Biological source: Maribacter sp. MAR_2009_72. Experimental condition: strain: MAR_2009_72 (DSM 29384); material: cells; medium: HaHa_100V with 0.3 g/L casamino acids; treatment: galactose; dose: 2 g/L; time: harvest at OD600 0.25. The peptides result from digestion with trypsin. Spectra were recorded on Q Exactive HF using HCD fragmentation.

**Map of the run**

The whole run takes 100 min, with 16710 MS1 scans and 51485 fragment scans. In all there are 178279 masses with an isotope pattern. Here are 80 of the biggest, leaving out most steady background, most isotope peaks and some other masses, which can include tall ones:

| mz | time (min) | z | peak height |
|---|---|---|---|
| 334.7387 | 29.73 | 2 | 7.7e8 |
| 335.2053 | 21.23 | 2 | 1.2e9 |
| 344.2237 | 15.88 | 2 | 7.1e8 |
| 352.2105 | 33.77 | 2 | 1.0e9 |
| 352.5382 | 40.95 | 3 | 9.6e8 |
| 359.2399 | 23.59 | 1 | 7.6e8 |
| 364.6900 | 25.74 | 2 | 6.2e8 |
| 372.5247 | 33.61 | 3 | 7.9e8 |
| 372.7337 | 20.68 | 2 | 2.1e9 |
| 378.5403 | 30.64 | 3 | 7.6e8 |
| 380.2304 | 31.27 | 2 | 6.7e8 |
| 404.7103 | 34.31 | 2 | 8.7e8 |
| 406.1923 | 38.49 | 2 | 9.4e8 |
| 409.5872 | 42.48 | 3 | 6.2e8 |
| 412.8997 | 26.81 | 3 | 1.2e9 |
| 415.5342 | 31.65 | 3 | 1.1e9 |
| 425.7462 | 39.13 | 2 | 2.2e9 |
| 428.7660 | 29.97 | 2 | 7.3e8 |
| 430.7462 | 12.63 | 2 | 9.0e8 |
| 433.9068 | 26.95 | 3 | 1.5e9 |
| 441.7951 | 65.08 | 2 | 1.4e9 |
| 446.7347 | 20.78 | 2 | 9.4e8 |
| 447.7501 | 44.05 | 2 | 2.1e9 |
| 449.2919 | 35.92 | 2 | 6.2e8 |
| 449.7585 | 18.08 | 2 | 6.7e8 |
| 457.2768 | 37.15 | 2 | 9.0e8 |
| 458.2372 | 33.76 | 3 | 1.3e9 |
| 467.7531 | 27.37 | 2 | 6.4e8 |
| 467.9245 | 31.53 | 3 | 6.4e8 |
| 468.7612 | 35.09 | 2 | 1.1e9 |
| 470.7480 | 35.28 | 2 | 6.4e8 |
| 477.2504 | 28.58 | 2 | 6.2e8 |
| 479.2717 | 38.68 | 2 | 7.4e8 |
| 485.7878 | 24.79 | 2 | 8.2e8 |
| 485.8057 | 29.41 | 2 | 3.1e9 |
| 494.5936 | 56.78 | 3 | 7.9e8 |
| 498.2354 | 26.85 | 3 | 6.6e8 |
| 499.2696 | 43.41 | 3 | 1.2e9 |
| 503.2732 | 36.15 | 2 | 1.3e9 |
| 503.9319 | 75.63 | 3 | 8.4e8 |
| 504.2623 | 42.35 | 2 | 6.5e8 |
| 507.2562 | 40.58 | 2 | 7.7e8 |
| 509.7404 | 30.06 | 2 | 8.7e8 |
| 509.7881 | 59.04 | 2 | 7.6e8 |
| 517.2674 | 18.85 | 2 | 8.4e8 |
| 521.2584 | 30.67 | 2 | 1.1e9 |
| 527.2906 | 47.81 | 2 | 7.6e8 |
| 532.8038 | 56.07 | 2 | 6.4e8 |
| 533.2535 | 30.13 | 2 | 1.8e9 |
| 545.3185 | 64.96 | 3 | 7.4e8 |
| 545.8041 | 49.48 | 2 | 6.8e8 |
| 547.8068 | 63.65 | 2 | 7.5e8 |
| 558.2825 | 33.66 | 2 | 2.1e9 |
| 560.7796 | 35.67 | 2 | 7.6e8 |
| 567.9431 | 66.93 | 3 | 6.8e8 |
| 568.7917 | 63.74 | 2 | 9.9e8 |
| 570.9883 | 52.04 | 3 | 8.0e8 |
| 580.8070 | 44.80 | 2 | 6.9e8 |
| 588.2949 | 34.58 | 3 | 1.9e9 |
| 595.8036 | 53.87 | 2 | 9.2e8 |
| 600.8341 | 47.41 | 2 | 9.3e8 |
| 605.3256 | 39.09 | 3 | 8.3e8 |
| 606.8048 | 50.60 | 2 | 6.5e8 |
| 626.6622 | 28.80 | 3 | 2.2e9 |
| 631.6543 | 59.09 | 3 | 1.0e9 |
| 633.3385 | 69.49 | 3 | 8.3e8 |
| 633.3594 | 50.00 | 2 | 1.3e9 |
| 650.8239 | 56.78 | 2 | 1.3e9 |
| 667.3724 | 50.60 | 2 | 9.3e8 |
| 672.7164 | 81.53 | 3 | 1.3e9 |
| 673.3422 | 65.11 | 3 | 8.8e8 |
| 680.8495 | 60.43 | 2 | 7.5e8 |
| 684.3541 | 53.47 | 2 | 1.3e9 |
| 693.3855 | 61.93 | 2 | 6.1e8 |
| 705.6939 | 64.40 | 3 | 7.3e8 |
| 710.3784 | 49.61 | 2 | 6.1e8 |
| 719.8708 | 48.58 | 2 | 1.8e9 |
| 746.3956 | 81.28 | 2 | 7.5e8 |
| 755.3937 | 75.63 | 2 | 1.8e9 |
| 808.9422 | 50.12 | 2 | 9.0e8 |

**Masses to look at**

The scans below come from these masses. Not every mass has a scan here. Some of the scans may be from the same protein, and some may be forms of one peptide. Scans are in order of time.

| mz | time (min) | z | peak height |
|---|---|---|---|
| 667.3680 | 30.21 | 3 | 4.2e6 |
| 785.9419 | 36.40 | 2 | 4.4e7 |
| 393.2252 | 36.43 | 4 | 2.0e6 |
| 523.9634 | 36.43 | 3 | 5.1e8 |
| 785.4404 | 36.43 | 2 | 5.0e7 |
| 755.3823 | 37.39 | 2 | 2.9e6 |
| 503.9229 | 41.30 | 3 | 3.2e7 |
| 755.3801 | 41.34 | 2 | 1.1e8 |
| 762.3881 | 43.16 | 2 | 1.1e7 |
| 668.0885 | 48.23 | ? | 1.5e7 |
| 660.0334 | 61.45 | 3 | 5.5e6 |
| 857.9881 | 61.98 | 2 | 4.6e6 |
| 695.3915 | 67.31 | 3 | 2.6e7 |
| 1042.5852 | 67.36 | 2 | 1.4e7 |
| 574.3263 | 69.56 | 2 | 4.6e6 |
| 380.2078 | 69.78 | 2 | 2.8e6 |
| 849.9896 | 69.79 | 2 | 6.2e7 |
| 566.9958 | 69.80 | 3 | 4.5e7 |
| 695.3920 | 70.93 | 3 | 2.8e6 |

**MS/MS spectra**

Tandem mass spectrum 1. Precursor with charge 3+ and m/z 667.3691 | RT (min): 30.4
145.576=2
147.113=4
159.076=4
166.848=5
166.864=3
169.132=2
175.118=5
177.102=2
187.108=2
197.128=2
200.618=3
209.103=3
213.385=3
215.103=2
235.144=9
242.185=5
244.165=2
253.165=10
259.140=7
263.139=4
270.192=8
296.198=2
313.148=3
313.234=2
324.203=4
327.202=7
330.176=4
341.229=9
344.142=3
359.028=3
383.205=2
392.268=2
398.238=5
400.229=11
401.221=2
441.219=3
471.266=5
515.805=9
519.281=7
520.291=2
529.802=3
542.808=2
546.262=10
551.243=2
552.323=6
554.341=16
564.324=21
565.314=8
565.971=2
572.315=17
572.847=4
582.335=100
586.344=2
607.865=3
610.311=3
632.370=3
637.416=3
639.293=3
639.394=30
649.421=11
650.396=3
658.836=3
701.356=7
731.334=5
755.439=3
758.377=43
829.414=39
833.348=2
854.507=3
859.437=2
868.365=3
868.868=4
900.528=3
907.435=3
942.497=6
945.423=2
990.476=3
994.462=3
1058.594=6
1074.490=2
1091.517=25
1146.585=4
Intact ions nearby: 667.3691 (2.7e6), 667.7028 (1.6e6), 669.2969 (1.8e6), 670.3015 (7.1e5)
Peak annotations: 175.118 y1 +R; 400.229 y4 +PAG; 200.618 y4^2+; 471.266 y5 +A; 572.315 y6 +T; 701.356 y7 +E; 758.377 y8 +G; 829.414 y9 +A; 942.497 y10 +I; 1146.585 y12 +GF; 159.076 b2 +AS; 755.439 b8; 854.507 b9 +V; 1058.594 b11 +GF; 529.802 b11^2+; 586.344 b12^2+ +I; 383.205 y4-17; 296.198 int(PVV)
Proposed peptides:
* ASGSKKPVVGFIAGETAPAGR (almost certain)

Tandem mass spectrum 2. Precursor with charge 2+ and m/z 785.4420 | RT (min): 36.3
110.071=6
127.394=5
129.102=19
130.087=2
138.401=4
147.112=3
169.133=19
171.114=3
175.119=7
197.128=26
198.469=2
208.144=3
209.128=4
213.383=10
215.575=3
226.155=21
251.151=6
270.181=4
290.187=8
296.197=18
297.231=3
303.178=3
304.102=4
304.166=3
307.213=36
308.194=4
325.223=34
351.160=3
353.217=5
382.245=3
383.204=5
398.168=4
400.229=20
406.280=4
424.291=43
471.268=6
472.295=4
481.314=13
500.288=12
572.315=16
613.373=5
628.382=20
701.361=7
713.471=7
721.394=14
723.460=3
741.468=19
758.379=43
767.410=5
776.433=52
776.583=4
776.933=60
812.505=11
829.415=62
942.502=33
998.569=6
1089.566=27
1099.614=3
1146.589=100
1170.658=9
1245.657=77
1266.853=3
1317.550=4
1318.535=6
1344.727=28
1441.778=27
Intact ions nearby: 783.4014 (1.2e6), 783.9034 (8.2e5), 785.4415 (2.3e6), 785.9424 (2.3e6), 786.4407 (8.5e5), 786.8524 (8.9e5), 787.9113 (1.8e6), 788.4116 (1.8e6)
Compared with scan 1, the neutral mass is about 430.22 Da lighter. Recurring here: that scan's y4, y5, y6, y7, y8, y9, y10 and y12. Shifted by that mass: that scan's b8 to 325.223 (b3 here), b9 to 424.291 (b4 here), b11 to 628.382 (b6 here).
Peak annotations: 175.119 y1 +R; 303.178 y3 +AG; 400.229 y4 +P; 471.268 y5 +A; 572.315 y6 +T; 701.361 y7 +E; 758.379 y8 +G; 829.415 y9 +A; 942.502 y10 +I; 1089.566 y11 +F; 1146.589 y12 +G; 1245.657 y13 +V; 1344.727 y14 +V; 1441.778 y15 +P; 721.394 y15^2+; 226.155 b2 +KP; 325.223 b3 +V; 424.291 b4 +V; 481.314 b5 +G; 628.382 b6 +F; 741.468 b7 +I; 812.505 b8 +A; 998.569 b10 +GE; 1099.614 b11 +T; 1170.658 b12 +A; 383.204 y4-17; 208.144 b2-18; 209.128 b2-17; 307.213 b3-18; 308.194 b3-17; 406.280 b4-18; 723.460 b7-18; 297.231 a3; 713.471 a7; 776.433 precursor-18^2+; 776.933 precursor-17^2+; 169.133 int(PV-28); 197.128 int(PV); 296.197 int(PVV); 304.166 int(VGF); 353.217 int(PVVG); 500.288 int(PVVGF); 613.373 int(PVVGFI)
Proposed peptides:
* KPVVGFIAGETAPAGR (almost certain)

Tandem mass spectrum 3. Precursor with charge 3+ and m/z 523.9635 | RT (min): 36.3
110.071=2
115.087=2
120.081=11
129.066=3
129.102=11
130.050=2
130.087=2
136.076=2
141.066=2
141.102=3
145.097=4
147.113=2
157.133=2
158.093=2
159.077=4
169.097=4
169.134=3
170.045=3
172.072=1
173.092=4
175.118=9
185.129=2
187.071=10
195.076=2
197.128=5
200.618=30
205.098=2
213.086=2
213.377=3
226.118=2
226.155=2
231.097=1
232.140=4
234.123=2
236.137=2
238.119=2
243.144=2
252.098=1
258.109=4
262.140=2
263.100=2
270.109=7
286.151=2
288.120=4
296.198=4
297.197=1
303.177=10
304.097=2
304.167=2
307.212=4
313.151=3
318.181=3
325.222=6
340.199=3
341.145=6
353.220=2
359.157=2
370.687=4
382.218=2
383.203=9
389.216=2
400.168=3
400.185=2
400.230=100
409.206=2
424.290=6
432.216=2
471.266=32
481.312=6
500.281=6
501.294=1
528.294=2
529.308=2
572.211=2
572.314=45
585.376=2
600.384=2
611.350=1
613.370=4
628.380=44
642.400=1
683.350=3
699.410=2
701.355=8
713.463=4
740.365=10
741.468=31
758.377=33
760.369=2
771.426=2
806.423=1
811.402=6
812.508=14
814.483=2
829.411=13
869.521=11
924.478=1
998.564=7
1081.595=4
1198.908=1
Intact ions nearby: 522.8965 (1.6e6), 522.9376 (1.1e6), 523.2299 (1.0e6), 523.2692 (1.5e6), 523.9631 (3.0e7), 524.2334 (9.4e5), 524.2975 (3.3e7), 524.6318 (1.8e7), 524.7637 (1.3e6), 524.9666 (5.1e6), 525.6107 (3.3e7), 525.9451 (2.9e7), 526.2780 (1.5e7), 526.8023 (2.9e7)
Same neutral mass as scan 2, in a different charge state and at about the same time. The peaks in common include scan 2's y1, y3, y4, y5, y6, y7, y8 and y9.
Peak annotations: 175.118 y1 +R; 232.140 y2 +G; 303.177 y3 +A; 400.230 y4 +P; 200.618 y4^2+; 471.266 y5 +A; 236.137 y5^2+; 572.314 y6 +T; 701.355 y7 +E; 758.377 y8 +G; 829.411 y9 +A; 226.155 b2 +KP; 325.222 b3 +V; 424.290 b4 +V; 481.312 b5 +G; 628.380 b6 +F; 741.468 b7 +I; 812.508 b8 +A; 869.521 b9 +G; 998.564 b10 +E; 158.093 y1-17; 286.151 y3-17; 382.218 y4-18; 383.203 y4-17; 683.350 y7-18; 740.365 y8-18; 370.687 y8-18^2+; 811.402 y9-18; 307.212 b3-18; 611.350 b6-17; 1081.595 b11-18; 600.384 a6; 129.066 int(AG); 141.102 int(AP-28); 145.097 int(TA-28); 157.133 int(IA-28); 159.077 int(GE-28); 169.097 int(AP); 169.134 int(PV-28); 173.092 int(TA); 185.129 int(IA); 187.071 int(GE); 197.128 int(PV); 205.098 int(GF); 213.086 int(ET-18); 226.118 int(PAG); 231.097 int(ET); 258.109 int(AGE); 270.109 int(GET-18); 288.120 int(GET); 296.198 int(PVV); 304.167 int(VGF); 318.181 int(GFI); 353.220 int(PVVG); 359.157 int(AGET); 389.216 int(GFIA); 613.370 int(PVVGFI); 120.081 immonium F
Proposed peptides:
* KPVVGFIAGETAPAGR (almost certain)

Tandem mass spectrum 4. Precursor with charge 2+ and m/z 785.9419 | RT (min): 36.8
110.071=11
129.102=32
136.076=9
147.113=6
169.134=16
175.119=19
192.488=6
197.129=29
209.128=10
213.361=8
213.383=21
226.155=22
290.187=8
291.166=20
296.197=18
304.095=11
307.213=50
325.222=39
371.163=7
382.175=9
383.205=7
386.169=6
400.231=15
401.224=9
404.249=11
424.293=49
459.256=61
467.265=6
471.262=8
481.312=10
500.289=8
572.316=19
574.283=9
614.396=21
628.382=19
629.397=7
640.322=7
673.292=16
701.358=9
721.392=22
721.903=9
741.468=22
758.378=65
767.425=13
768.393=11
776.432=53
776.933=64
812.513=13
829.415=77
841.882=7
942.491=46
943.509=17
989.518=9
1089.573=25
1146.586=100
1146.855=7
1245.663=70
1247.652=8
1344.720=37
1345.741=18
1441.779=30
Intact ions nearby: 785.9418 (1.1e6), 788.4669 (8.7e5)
Peak annotations: 175.119 y1 +R; 400.231 y4 +PAG; 471.262 y5 +A; 572.316 y6 +T; 701.358 y7 +E; 758.378 y8 +G; 829.415 y9 +A; 942.491 y10 +I; 1089.573 y11 +F; 1146.586 y12 +G; 1245.663 y13 +V; 1344.720 y14 +V; 1441.779 y15 +P; 721.392 y15^2+; 226.155 b2 +KP; 325.222 b3 +V; 424.293 b4 +V; 481.312 b5 +G; 628.382 b6 +F; 741.468 b7 +I; 812.513 b8 +A; 383.205 y4-17; 209.128 b2-17; 307.213 b3-18; 776.432 precursor-18^2+; 776.933 precursor-17^2+; 169.134 int(PV-28); 197.129 int(PV); 296.197 int(PVV); 500.289 int(PVVGF)
Proposed peptides:
* KPVVGFIAGETAPAGR at M+1 (almost certain)

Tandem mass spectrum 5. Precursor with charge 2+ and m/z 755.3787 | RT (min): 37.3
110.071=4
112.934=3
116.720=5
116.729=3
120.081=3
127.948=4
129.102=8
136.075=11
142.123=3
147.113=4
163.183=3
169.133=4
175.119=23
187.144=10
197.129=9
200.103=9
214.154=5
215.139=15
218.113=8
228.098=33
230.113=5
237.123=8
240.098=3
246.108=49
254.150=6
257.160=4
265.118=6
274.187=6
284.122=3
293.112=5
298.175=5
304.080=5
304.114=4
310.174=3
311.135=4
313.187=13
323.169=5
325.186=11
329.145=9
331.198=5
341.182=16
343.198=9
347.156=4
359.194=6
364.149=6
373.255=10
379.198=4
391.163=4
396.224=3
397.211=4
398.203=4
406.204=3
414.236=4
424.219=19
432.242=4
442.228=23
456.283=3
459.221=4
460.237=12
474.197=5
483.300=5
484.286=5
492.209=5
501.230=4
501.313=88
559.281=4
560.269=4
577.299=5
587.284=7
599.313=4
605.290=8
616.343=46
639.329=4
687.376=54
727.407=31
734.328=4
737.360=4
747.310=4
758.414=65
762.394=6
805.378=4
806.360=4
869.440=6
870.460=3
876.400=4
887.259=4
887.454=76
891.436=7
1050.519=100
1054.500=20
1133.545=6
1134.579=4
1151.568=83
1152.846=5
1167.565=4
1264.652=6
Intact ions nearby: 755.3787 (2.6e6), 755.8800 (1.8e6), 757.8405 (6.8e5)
Peak annotations: 175.119 y1 +R; 274.187 y2 +V; 373.255 y3 +V; 501.313 y4 +Q; 616.343 y5 +D; 687.376 y6 +A; 758.414 y7 +A; 887.454 y8 +E; 1050.519 y9 +Y; 1151.568 y10 +T; 1264.652 y11 +L; 246.108 b3 +SGT; 359.194 b4 +L; 460.237 b5 +T; 257.160 y2-17; 483.300 y4-18; 484.286 y4-17; 599.313 y5-17; 869.440 y8-18; 228.098 b3-18; 341.182 b4-18; 442.228 b5-18; 605.290 b6-18; 734.328 b7-18; 805.378 b8-18; 876.400 b9-18; 218.113 a3; 331.198 a4; 432.242 a5; 187.144 int(TL-28); 197.129 int(TL-18); 215.139 int(TL); 237.123 int(TY-28); 265.118 int(TY); 293.112 int(YE); 364.149 int(YEA); 136.075 immonium Y
Proposed peptides:
* SGTLTYEAADQVVR (almost certain)

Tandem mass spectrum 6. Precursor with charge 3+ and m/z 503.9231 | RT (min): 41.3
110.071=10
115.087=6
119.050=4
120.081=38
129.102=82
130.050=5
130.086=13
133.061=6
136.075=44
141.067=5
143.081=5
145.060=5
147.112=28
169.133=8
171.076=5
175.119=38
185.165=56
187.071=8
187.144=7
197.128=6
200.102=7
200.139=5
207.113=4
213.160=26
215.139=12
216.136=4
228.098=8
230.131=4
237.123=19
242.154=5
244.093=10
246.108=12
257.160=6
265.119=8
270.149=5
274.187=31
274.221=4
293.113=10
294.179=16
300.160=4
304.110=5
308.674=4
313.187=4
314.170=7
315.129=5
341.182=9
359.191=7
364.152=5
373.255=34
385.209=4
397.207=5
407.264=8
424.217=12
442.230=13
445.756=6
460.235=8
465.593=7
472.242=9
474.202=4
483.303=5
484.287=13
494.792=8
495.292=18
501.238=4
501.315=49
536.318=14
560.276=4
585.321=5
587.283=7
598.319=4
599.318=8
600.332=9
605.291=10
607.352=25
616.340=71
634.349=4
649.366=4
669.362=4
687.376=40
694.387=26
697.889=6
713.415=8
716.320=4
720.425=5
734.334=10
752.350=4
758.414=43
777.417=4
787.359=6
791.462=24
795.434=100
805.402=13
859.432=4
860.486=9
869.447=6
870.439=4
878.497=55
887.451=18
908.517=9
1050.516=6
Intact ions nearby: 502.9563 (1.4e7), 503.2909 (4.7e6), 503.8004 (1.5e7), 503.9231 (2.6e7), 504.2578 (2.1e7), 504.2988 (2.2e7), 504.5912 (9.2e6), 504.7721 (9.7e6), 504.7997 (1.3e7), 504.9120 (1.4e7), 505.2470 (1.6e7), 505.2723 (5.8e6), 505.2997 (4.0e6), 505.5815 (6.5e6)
Same neutral mass as scan 5, in a different charge state, but 4 min later. Recurring here: that scan's y2, y3, y4, y5, y6, y7, y8 and y9.
Peak annotations: 175.119 y1 +R; 274.187 y2 +V; 373.255 y3 +V; 501.315 y4 +Q; 616.340 y5 +D; 308.674 y5^2+; 687.376 y6 +A; 758.414 y7 +A; 887.451 y8 +E; 1050.516 y9 +Y; 145.060 b2 +SG; 246.108 b3 +T; 359.191 b4 +L; 460.235 b5 +T; 752.350 b7 +YE; 257.160 y2-17; 483.303 y4-18; 484.287 y4-17; 599.318 y5-17; 300.160 y5-17^2+; 669.362 y6-18; 869.447 y8-18; 870.439 y8-17; 228.098 b3-18; 341.182 b4-18; 442.230 b5-18; 605.291 b6-18; 734.334 b7-18; 315.129 int(ADQ); 364.152 int(YEA); 136.075 immonium Y
Proposed peptides:
* SGTLTYEAADQVVR (almost certain)
Probably co-isolated: VLTSATFIR/2 at m/z 504.30, with 213.160 b2; 536.318 y4; 607.352 y5; 694.387 y6; 795.434 y7; 908.517 y8

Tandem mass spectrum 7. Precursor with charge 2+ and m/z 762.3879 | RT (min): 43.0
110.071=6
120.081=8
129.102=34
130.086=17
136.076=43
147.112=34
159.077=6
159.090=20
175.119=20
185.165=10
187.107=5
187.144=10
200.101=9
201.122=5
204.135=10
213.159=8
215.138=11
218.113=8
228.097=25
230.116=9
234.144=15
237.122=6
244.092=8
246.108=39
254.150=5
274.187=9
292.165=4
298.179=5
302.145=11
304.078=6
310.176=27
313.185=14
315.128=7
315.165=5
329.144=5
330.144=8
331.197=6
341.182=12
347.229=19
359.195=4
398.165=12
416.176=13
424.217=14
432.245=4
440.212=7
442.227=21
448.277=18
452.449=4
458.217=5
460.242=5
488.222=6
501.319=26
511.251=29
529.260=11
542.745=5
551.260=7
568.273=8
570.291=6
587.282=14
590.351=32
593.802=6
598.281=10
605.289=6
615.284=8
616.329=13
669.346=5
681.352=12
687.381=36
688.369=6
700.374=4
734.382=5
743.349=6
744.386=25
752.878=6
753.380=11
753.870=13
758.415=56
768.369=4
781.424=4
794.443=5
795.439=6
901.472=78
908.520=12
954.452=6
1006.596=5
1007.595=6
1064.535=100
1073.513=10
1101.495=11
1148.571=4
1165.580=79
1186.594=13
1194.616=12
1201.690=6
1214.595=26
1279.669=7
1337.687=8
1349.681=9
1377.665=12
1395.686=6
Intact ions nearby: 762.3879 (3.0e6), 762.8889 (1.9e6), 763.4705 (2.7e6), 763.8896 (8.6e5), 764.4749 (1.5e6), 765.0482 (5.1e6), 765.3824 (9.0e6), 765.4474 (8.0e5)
Compared with scan 6, the neutral mass is about 14.01 Da heavier. The peaks in common include that scan's b4, b5, y1, y2, y4, y5, y6 and y7. Shifted by that mass: that scan's y8 to 901.472, y9 to 1064.535.
Peak annotations: 175.119 y1 +R; 274.187 y2 +V; 501.319 y4 +QV; 616.329 y5 +D; 687.381 y6 +A; 758.415 y7 +A; 901.472 y8 +E(me); 1064.535 y9 +Y; 1165.580 y10 +T; 246.108 b3 +SGT; 359.195 b4 +L; 460.242 b5 +T; 1349.681 b13; 1148.571 y10-17; 681.352 y12-18^2+; 228.097 b3-18; 341.182 b4-18; 442.227 b5-18; 605.289 b6-18; 218.113 a3; 331.197 a4; 432.245 a5; 753.380 precursor-18^2+; 753.870 precursor-17^2+; 159.077 int(GT); 187.144 int(TL-28); 215.138 int(TL); 244.092 int(DQ); 315.128 int(ADQ); 136.076 immonium Y
Proposed peptides:
* SGTLTYE(me)AADQVVR (highly likely)

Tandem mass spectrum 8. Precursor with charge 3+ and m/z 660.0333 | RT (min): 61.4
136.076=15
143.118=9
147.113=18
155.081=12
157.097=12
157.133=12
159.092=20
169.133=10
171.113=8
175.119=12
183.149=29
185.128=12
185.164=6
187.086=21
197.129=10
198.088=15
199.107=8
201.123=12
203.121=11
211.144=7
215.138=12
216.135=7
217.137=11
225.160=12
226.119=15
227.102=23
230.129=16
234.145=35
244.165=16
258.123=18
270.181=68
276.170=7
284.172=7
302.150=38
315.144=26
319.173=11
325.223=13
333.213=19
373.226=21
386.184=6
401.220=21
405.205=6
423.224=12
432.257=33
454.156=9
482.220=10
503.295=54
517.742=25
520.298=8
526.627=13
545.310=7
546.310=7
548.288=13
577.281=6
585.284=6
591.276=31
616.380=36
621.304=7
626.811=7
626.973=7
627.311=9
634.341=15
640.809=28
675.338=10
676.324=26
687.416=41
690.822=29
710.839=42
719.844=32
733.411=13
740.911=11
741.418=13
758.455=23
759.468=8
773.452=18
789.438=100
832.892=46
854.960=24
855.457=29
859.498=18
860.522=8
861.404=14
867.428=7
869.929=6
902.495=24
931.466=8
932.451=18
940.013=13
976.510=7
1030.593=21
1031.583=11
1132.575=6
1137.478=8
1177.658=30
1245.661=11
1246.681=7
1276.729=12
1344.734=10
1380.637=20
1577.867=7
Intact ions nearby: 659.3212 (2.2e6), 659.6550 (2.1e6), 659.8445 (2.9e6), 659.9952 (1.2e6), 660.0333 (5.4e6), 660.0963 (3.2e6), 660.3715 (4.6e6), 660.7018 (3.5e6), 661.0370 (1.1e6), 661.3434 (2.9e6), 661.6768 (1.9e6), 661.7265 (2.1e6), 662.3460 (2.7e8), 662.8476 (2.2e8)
Peak annotations: 147.113 y1 +K; 234.145 y2 +S; 333.213 y3 +V; 773.452 y8; 902.495 y9 +E; 1030.593 y10 +K; 1177.658 y11 +F; 1276.729 y12 +V; 740.911 y14^2+ +GF; 1577.867 y15 +P; 789.438 y15^2+; 854.960 y16^2+ +M; 940.013 y18^2+ +GI; 157.097 b2 +VG; 270.181 b3 +I; 401.220 b4 +M; 216.135 y2-18; 215.138 y4-17^2+; 373.226 a4; 302.150 int(PGF); 548.288 int(PGFVF); 741.418 y14^2+ iso1; 855.457 y16^2+ iso1
Proposed peptides:
* VGIMPGFVFKEGNVGIVSK (almost certain)

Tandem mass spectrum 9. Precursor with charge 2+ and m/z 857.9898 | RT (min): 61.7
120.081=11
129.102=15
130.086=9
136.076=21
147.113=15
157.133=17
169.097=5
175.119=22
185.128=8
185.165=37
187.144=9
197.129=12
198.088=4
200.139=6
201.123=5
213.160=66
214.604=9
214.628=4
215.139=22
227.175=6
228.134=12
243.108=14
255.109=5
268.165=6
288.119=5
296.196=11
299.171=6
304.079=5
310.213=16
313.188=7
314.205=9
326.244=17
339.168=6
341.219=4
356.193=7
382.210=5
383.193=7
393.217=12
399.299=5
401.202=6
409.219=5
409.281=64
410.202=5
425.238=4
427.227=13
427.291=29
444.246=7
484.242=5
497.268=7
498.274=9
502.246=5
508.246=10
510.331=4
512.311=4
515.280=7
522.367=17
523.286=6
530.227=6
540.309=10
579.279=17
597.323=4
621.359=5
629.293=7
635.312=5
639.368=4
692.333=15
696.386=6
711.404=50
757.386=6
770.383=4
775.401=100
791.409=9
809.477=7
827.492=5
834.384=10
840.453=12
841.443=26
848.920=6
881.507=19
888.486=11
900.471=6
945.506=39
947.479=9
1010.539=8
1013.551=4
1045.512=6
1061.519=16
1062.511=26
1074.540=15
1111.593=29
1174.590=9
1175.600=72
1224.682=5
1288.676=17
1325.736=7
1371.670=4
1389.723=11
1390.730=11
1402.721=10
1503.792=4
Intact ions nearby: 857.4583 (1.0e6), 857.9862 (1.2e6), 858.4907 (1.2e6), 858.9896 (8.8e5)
Peak annotations: 147.113 y1 +K; 393.217 y3 +M(ox)V; 508.246 y4 +D; 579.279 y5 +A; 775.401 y7 +PV; 888.486 y8 +I; 945.506 y9 +G; 1074.540 y10 +E; 1175.600 y11 +T; 1288.676 y12 +I; 1389.723 y13 +T; 213.160 b2 +VI; 326.244 b3 +I; 427.291 b4 +T; 827.492 b8; 129.102 y1-18; 130.086 y1-17; 444.246 y4-64; 515.280 y5-64; 711.404 y7-64; 757.386 y7-18; 881.507 y9-64; 1111.593 y11-64; 1224.682 y12-64; 1325.736 y13-64; 409.281 b4-18; 522.367 b5-18; 809.477 b8-18; 185.165 a2; 399.299 a4; 187.144 int(IT-28); 197.129 int(PV); 215.139 int(IT); 227.175 int(II); 268.165 int(GIP); 288.119 int(TEG); 310.213 int(IPV); 383.193 int(PVAD); 401.202 int(ITEG); 530.227 int(PVADM(ox)); 629.293 int(PVADM(ox)V); 1390.730 y13 iso1
Proposed peptides:
* VIITITEGIPVADM(ox)VK (almost certain)

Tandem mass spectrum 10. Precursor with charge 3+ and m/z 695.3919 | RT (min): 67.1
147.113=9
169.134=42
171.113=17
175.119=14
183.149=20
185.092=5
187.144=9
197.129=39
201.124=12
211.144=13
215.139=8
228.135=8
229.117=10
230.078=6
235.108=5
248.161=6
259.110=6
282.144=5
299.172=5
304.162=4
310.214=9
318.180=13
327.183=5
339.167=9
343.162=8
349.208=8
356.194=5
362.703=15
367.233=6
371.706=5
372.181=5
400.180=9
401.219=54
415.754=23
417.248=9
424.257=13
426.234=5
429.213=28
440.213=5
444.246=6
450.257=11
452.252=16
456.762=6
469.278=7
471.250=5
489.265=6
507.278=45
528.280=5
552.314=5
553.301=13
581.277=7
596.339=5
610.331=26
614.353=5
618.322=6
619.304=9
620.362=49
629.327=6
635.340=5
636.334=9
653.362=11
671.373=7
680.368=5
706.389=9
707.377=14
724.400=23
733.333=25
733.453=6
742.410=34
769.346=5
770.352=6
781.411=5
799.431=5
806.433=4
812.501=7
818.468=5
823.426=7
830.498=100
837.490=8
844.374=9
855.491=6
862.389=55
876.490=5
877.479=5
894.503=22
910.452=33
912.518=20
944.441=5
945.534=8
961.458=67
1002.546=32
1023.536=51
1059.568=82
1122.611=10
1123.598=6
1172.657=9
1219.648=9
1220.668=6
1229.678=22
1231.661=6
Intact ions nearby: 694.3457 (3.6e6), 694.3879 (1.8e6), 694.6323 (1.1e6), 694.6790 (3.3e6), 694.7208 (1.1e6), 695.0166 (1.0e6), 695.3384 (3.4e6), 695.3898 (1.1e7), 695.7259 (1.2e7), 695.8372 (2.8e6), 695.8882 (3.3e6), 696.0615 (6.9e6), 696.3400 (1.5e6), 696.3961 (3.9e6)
Peak annotations: 147.113 y1 +K; 248.161 y2 +T; 349.208 y3 +T; 450.257 y4 +T; 507.278 y5 +G; 620.362 y6 +I; 733.453 y7 +I; 830.498 y8 +P; 415.754 y8^2+; 945.534 y9 +D; 1002.546 y10 +G; 1059.568 y11 +G; 1172.657 y12 +I; 1229.678 y13 +G; 299.172 b3 +QGL; 356.194 b4 +G; 469.278 b5 +I; 671.373 b7 +TT; 742.410 b8 +A; 855.491 b9 +I; 912.518 b10 +G; 489.265 y5-18; 282.144 b3-17; 339.167 b4-17; 452.252 b5-17; 552.314 b6-18; 553.301 b6-17; 653.362 b7-18; 724.400 b8-18; 837.490 b9-18; 894.503 b10-18; 1122.611 b13-17; 183.149 int(PI-28); 187.144 int(IT-28); 197.129 int(IT-18); 211.144 int(PI); 215.139 int(IT); 228.135 int(GLG); 230.078 int(GGD); 343.162 int(IGGD)
Proposed peptides:
* QGLGITTAIGIGGDPIIGTTTK (almost certain)
Probably co-isolated: GIPVISEIEFASK/2 at m/z 695.39, with 171.113 b2; 367.233 b4; 823.426 y7; 910.452 y8; 1023.536 y9

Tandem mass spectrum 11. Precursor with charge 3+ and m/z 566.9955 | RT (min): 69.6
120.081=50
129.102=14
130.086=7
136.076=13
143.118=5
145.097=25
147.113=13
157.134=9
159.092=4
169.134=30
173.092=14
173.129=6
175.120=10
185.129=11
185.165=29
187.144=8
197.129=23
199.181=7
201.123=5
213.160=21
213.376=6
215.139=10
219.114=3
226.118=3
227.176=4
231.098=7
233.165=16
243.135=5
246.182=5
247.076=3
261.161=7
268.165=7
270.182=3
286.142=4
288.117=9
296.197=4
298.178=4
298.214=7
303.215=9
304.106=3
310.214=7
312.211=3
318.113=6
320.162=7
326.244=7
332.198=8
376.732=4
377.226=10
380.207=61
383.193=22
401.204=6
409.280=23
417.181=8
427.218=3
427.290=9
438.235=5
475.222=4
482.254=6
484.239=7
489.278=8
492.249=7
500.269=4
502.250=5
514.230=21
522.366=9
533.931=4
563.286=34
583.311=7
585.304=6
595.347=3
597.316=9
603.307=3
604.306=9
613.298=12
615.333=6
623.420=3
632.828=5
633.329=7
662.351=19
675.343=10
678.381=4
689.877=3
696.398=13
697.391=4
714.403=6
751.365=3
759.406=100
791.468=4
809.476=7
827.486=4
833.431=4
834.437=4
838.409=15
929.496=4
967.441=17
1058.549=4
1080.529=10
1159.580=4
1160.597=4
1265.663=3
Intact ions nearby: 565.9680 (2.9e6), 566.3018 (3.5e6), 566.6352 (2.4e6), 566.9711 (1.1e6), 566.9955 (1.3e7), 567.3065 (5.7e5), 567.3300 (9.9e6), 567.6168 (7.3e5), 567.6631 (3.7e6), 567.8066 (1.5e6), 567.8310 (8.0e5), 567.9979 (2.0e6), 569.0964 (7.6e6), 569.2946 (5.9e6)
Against scan 9, the neutral mass is about 16.00 Da lighter. Shared peaks include that scan's b2, b3, b4, b8 and y1. Shifted by that mass: that scan's y3 to 377.226, y4 to 492.249, y5 to 563.286, y7 to 759.406, y10 to 1058.549.
Peak annotations: 147.113 y1 +K; 246.182 y2 +V; 377.226 y3 +M; 492.249 y4 +D; 563.286 y5 +A; 662.351 y6 +V; 759.406 y7 +P; 380.207 y7^2+; 1058.549 y10 +EGI; 213.160 b2 +VI; 326.244 b3 +I; 427.290 b4 +T; 827.486 b8; 129.102 y1-18; 130.086 y1-17; 475.222 y4-17; 409.280 b4-18; 522.366 b5-18; 809.476 b8-18; 185.165 a2; 268.165 int(GIP); 286.142 int(VAD); 288.117 int(TEG); 310.214 int(IPV); 318.113 int(ADM); 383.193 int(PVAD); 401.204 int(ITEG); 417.181 int(VADM); 514.230 int(PVADM); 613.298 int(PVADMV)
Proposed peptides:
* VIITITEGIPVADMVK (almost certain)
Probably co-isolated: TAFIALLEYADGEKR/3 at m/z 566.30, with 173.092 b2; 175.120 y1; 303.215 y2; 320.162 b3; 489.278 y4; 604.306 y5; 675.343 y6; 838.409 y7; 967.441 y8; 1080.529 y9

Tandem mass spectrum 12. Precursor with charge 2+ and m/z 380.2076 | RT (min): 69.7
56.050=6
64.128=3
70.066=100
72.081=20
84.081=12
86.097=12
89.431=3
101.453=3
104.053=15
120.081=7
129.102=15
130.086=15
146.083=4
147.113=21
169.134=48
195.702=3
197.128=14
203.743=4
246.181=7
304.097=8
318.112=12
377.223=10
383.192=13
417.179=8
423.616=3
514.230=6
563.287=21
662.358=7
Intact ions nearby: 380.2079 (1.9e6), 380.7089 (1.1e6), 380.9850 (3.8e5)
Compared with scan 11, the neutral mass is about 939.56 Da lighter. The two peak together, so the shorter may have broken off the longer in the ion source. The peaks in common include scan 11's y1, y2, y3, y5 and y6.
Peak annotations: 147.113 y1 +K; 246.181 y2 +V; 377.223 y3 +M; 563.287 y5 +AD; 662.358 y6 +V; 197.128 b2 +PV; 383.192 b4 +AD; 514.230 b5 +M; 129.102 y1-18; 130.086 y1-17; 169.134 a2; 318.112 int(ADM); 417.179 int(VADM); 70.066 immonium P; 72.081 immonium V; 84.081 immonium K-17; 104.053 immonium M
Proposed peptides:
* PVADMVK (almost certain)

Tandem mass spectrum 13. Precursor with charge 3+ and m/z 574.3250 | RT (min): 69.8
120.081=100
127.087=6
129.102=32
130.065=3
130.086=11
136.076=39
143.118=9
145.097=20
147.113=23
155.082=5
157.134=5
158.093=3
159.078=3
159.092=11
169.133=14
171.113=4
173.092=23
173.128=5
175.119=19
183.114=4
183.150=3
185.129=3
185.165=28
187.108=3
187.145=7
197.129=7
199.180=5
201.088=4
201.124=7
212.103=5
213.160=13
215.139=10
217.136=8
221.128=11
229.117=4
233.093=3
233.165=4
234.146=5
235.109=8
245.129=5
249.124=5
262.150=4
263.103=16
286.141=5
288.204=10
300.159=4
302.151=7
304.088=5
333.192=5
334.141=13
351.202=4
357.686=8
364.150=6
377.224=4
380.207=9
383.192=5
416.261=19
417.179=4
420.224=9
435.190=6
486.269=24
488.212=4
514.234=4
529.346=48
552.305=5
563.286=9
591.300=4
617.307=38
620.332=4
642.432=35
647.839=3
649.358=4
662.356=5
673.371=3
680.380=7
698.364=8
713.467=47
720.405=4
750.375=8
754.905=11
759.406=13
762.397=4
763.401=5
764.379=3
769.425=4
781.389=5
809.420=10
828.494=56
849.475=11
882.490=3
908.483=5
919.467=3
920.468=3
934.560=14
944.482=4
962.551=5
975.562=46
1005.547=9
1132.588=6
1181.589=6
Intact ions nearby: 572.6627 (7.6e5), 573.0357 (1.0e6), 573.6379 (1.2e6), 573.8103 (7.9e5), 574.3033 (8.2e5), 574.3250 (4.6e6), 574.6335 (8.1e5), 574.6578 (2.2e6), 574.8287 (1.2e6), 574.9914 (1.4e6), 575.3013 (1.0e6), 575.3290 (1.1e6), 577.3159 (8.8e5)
Peak annotations: 147.113 y1 +K; 377.224 y3 +MV; 563.286 y5 +AD; 662.356 y6 +V; 759.406 y7 +P; 380.207 y7^2+; 1181.589 y11; 591.300 y11^2+; 647.839 y12^2+ +I; 698.364 y13^2+ +T; 754.905 y14^2+ +I; 213.160 b2 +VI; 849.475 b8; 962.551 b9 +I; 129.102 y1-18; 130.086 y1-17; 185.165 a2; 934.560 a9
Proposed peptides:
* VIITITEGIPVADMVK and a sodium ion in place of a proton (+21.982 Da), position not fixed by the fragments (about even)

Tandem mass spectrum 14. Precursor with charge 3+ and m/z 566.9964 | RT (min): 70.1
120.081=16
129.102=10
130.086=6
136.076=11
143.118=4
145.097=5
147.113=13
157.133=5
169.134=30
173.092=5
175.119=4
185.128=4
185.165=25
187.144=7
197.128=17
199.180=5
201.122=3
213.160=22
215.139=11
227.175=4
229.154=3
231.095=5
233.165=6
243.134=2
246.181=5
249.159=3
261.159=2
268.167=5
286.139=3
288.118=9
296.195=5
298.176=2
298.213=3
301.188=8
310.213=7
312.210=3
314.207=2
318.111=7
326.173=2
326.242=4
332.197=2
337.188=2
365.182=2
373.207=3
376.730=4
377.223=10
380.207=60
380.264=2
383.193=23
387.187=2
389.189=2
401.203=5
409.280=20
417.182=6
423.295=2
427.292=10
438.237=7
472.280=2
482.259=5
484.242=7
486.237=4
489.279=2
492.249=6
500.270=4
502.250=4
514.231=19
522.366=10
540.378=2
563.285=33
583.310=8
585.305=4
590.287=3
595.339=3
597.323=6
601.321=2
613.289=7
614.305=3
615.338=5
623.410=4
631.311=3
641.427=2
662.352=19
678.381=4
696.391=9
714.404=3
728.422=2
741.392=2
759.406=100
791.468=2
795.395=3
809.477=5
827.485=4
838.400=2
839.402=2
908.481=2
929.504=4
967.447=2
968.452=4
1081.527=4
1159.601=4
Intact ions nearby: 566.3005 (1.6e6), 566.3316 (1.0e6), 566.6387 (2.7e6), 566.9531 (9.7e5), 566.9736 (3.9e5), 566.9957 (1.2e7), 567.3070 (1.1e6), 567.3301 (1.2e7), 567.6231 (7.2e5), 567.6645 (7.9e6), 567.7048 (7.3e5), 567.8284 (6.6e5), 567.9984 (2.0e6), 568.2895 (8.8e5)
The same precursor as scan 11. The peaks in common include that scan's y1, y2, y3, y4, y5, y6, y7 and y7^2+.
Peak annotations: 147.113 y1 +K; 246.181 y2 +V; 377.223 y3 +M; 492.249 y4 +D; 563.285 y5 +A; 662.352 y6 +V; 759.406 y7 +P; 380.207 y7^2+; 929.504 y9 +GI; 1159.601 y11 +TE; 213.160 b2 +VI; 326.242 b3 +I; 427.292 b4 +T; 540.378 b5 +I; 641.427 b6 +T; 827.485 b8 +EG; 129.102 y1-18; 130.086 y1-17; 229.154 y2-17; 741.392 y7-18; 409.280 b4-18; 522.366 b5-18; 623.410 b6-18; 809.477 b8-18; 185.165 a2; 169.134 int(PV-28); 187.144 int(IT-28); 197.128 int(PV); 199.180 int(II-28); 215.139 int(IT); 227.175 int(II); 231.095 int(TE); 268.167 int(GIP); 286.139 int(VAD); 288.118 int(TEG); 310.213 int(IPV); 318.111 int(ADM); 383.193 int(PVAD); 401.203 int(ITEG); 417.182 int(VADM); 514.231 int(PVADM)
Proposed peptides:
* VIITITEGIPVADMVK (almost certain)

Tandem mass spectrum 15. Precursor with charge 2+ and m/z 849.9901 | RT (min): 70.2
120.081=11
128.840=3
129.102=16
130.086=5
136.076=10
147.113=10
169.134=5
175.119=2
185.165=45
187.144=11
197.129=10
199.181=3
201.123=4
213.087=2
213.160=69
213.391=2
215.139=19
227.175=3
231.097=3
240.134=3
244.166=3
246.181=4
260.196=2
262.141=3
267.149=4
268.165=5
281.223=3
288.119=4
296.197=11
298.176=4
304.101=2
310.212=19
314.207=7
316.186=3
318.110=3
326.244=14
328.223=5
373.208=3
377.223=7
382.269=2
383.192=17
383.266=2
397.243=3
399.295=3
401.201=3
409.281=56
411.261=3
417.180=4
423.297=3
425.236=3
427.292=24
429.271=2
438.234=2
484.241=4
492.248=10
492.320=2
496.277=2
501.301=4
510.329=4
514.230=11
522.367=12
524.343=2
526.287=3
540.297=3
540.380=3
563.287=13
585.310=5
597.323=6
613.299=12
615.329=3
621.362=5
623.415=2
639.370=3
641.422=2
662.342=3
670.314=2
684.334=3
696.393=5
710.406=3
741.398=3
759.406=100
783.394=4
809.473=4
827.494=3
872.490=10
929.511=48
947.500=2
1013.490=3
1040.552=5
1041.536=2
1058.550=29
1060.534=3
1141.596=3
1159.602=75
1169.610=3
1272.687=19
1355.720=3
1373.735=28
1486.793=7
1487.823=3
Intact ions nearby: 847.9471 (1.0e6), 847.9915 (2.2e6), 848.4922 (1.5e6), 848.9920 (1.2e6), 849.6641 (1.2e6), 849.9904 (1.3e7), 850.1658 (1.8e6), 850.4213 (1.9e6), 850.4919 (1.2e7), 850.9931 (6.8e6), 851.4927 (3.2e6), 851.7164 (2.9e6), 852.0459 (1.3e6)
Same neutral mass as scan 11, at another charge. Shared peaks include scan 11's b8, y1, y2, y3, y4, y5, y7 and y10.
Peak annotations: 147.113 y1 +K; 246.181 y2 +V; 377.223 y3 +M; 492.248 y4 +D; 563.287 y5 +A; 759.406 y7 +PV; 872.490 y8 +I; 929.511 y9 +G; 1058.550 y10 +E; 1159.602 y11 +T; 1272.687 y12 +I; 1373.735 y13 +T; 213.160 b2 +VI; 326.244 b3 +I; 427.292 b4 +T; 540.380 b5 +I; 641.422 b6 +T; 827.494 b8 +EG; 129.102 y1-18; 130.086 y1-17; 741.398 y7-18; 1040.552 y10-18; 1041.536 y10-17; 1141.596 y11-18; 1355.720 y13-18; 409.281 b4-18; 522.367 b5-18; 623.415 b6-18; 809.473 b8-18; 185.165 a2; 399.295 a4; 169.134 int(PV-28); 187.144 int(IT-28); 197.129 int(PV); 199.181 int(II-28); 213.087 int(TE-18); 215.139 int(IT); 227.175 int(II); 231.097 int(TE); 268.165 int(GIP); 288.119 int(TEG); 298.176 int(TIT-18); 310.212 int(IPV); 316.186 int(TIT); 318.110 int(ADM); 328.223 int(IIT); 383.192 int(PVAD); 401.201 int(ITEG); 417.180 int(VADM); 429.271 int(ITIT); 514.230 int(PVADM); 613.299 int(PVADMV)
Proposed peptides:
* VIITITEGIPVADMVK (almost certain)

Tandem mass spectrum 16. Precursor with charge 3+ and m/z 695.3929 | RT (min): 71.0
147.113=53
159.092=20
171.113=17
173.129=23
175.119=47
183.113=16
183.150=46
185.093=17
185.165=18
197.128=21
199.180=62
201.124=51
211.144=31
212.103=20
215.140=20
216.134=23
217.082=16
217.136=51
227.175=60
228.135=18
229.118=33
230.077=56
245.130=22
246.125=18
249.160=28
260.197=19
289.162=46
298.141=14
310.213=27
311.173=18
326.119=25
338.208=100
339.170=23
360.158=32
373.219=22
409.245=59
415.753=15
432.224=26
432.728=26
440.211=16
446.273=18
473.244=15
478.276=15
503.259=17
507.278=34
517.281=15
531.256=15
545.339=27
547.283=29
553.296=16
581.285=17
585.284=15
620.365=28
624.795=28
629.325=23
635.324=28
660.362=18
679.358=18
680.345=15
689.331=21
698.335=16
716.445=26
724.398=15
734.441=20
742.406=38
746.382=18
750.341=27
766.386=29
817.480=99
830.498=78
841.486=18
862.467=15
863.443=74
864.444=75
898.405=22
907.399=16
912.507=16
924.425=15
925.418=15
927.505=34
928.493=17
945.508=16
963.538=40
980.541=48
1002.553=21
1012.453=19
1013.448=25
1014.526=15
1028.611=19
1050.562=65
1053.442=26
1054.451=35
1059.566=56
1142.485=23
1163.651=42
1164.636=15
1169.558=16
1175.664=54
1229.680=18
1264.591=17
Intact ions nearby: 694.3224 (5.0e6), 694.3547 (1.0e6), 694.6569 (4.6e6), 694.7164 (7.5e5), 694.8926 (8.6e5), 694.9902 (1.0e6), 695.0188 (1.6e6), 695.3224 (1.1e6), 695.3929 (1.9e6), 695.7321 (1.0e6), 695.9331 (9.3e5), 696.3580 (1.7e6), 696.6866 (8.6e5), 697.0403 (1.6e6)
Same precursor as scan 10, but 4 min later. Shared peaks include scan 10's y1, y5, y6, y8, y8^2+, y10, y11 and y13.
Peak annotations: 147.113 y1 +K; 507.278 y5; 620.365 y6 +I; 830.498 y8 +PI; 415.753 y8^2+; 945.508 y9 +D; 1002.553 y10 +G; 1059.566 y11 +G; 1229.680 y13 +GI; 742.406 b8; 912.507 b10 +IG; 927.505 y9-18; 928.493 y9-17; 339.170 b4-17; 553.296 b6-17; 724.398 b8-18
Proposed peptides:
* QGLGITTAIGIGGDPIIGTTTK (highly likely)

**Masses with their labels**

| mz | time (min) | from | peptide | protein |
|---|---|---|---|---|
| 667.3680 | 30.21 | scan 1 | ASGSKKPVVGFIAGETAPAGR | sucD |
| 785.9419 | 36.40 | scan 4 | KPVVGFIAGETAPAGR at M+1 | sucD |
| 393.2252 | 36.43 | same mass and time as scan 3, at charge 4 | KPVVGFIAGETAPAGR | sucD |
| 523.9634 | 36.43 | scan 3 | KPVVGFIAGETAPAGR | sucD |
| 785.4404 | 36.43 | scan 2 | KPVVGFIAGETAPAGR | sucD |
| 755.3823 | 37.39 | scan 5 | SGTLTYEAADQVVR | sucD |
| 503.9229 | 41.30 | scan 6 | SGTLTYEAADQVVR | sucD |
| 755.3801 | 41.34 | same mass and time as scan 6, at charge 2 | SGTLTYEAADQVVR | sucD |
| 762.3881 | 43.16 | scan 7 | SGTLTYE(me)AADQVVR | sucD |
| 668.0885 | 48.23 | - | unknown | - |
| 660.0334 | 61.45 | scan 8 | VGIMPGFVFKEGNVGIVSK | sucD |
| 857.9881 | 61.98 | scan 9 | VIITITEGIPVADM(ox)VK | sucD |
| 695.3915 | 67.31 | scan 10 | QGLGITTAIGIGGDPIIGTTTK | sucD |
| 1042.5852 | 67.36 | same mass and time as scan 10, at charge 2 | QGLGITTAIGIGGDPIIGTTTK | sucD |
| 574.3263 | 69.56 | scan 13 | VIITITEGIPVADMVK with a sodium ion in place of a proton (+21.982 Da) (unlocalised) (only a guess) | sucD, if the peptide is right |
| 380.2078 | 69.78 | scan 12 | PVADMVK | sucD |
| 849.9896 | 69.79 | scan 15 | VIITITEGIPVADMVK | sucD |
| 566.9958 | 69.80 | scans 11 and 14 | VIITITEGIPVADMVK | sucD |
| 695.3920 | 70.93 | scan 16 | QGLGITTAIGIGGDPIIGTTTK | sucD |

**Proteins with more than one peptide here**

- Scans 1, 2, 3, 4, 5, 6, 7, 8, 9, 10, 11, 12, 14, 15 and 16: 7 peptides of Succinate--CoA ligase [ADP-forming] subunit alpha (sucD, A0A1H4RTW8, Maribacter dokdonensis). These scans cover residues 92-107, 135-189 and 224-244 of its 290 residues. Scan 13 may belong here too.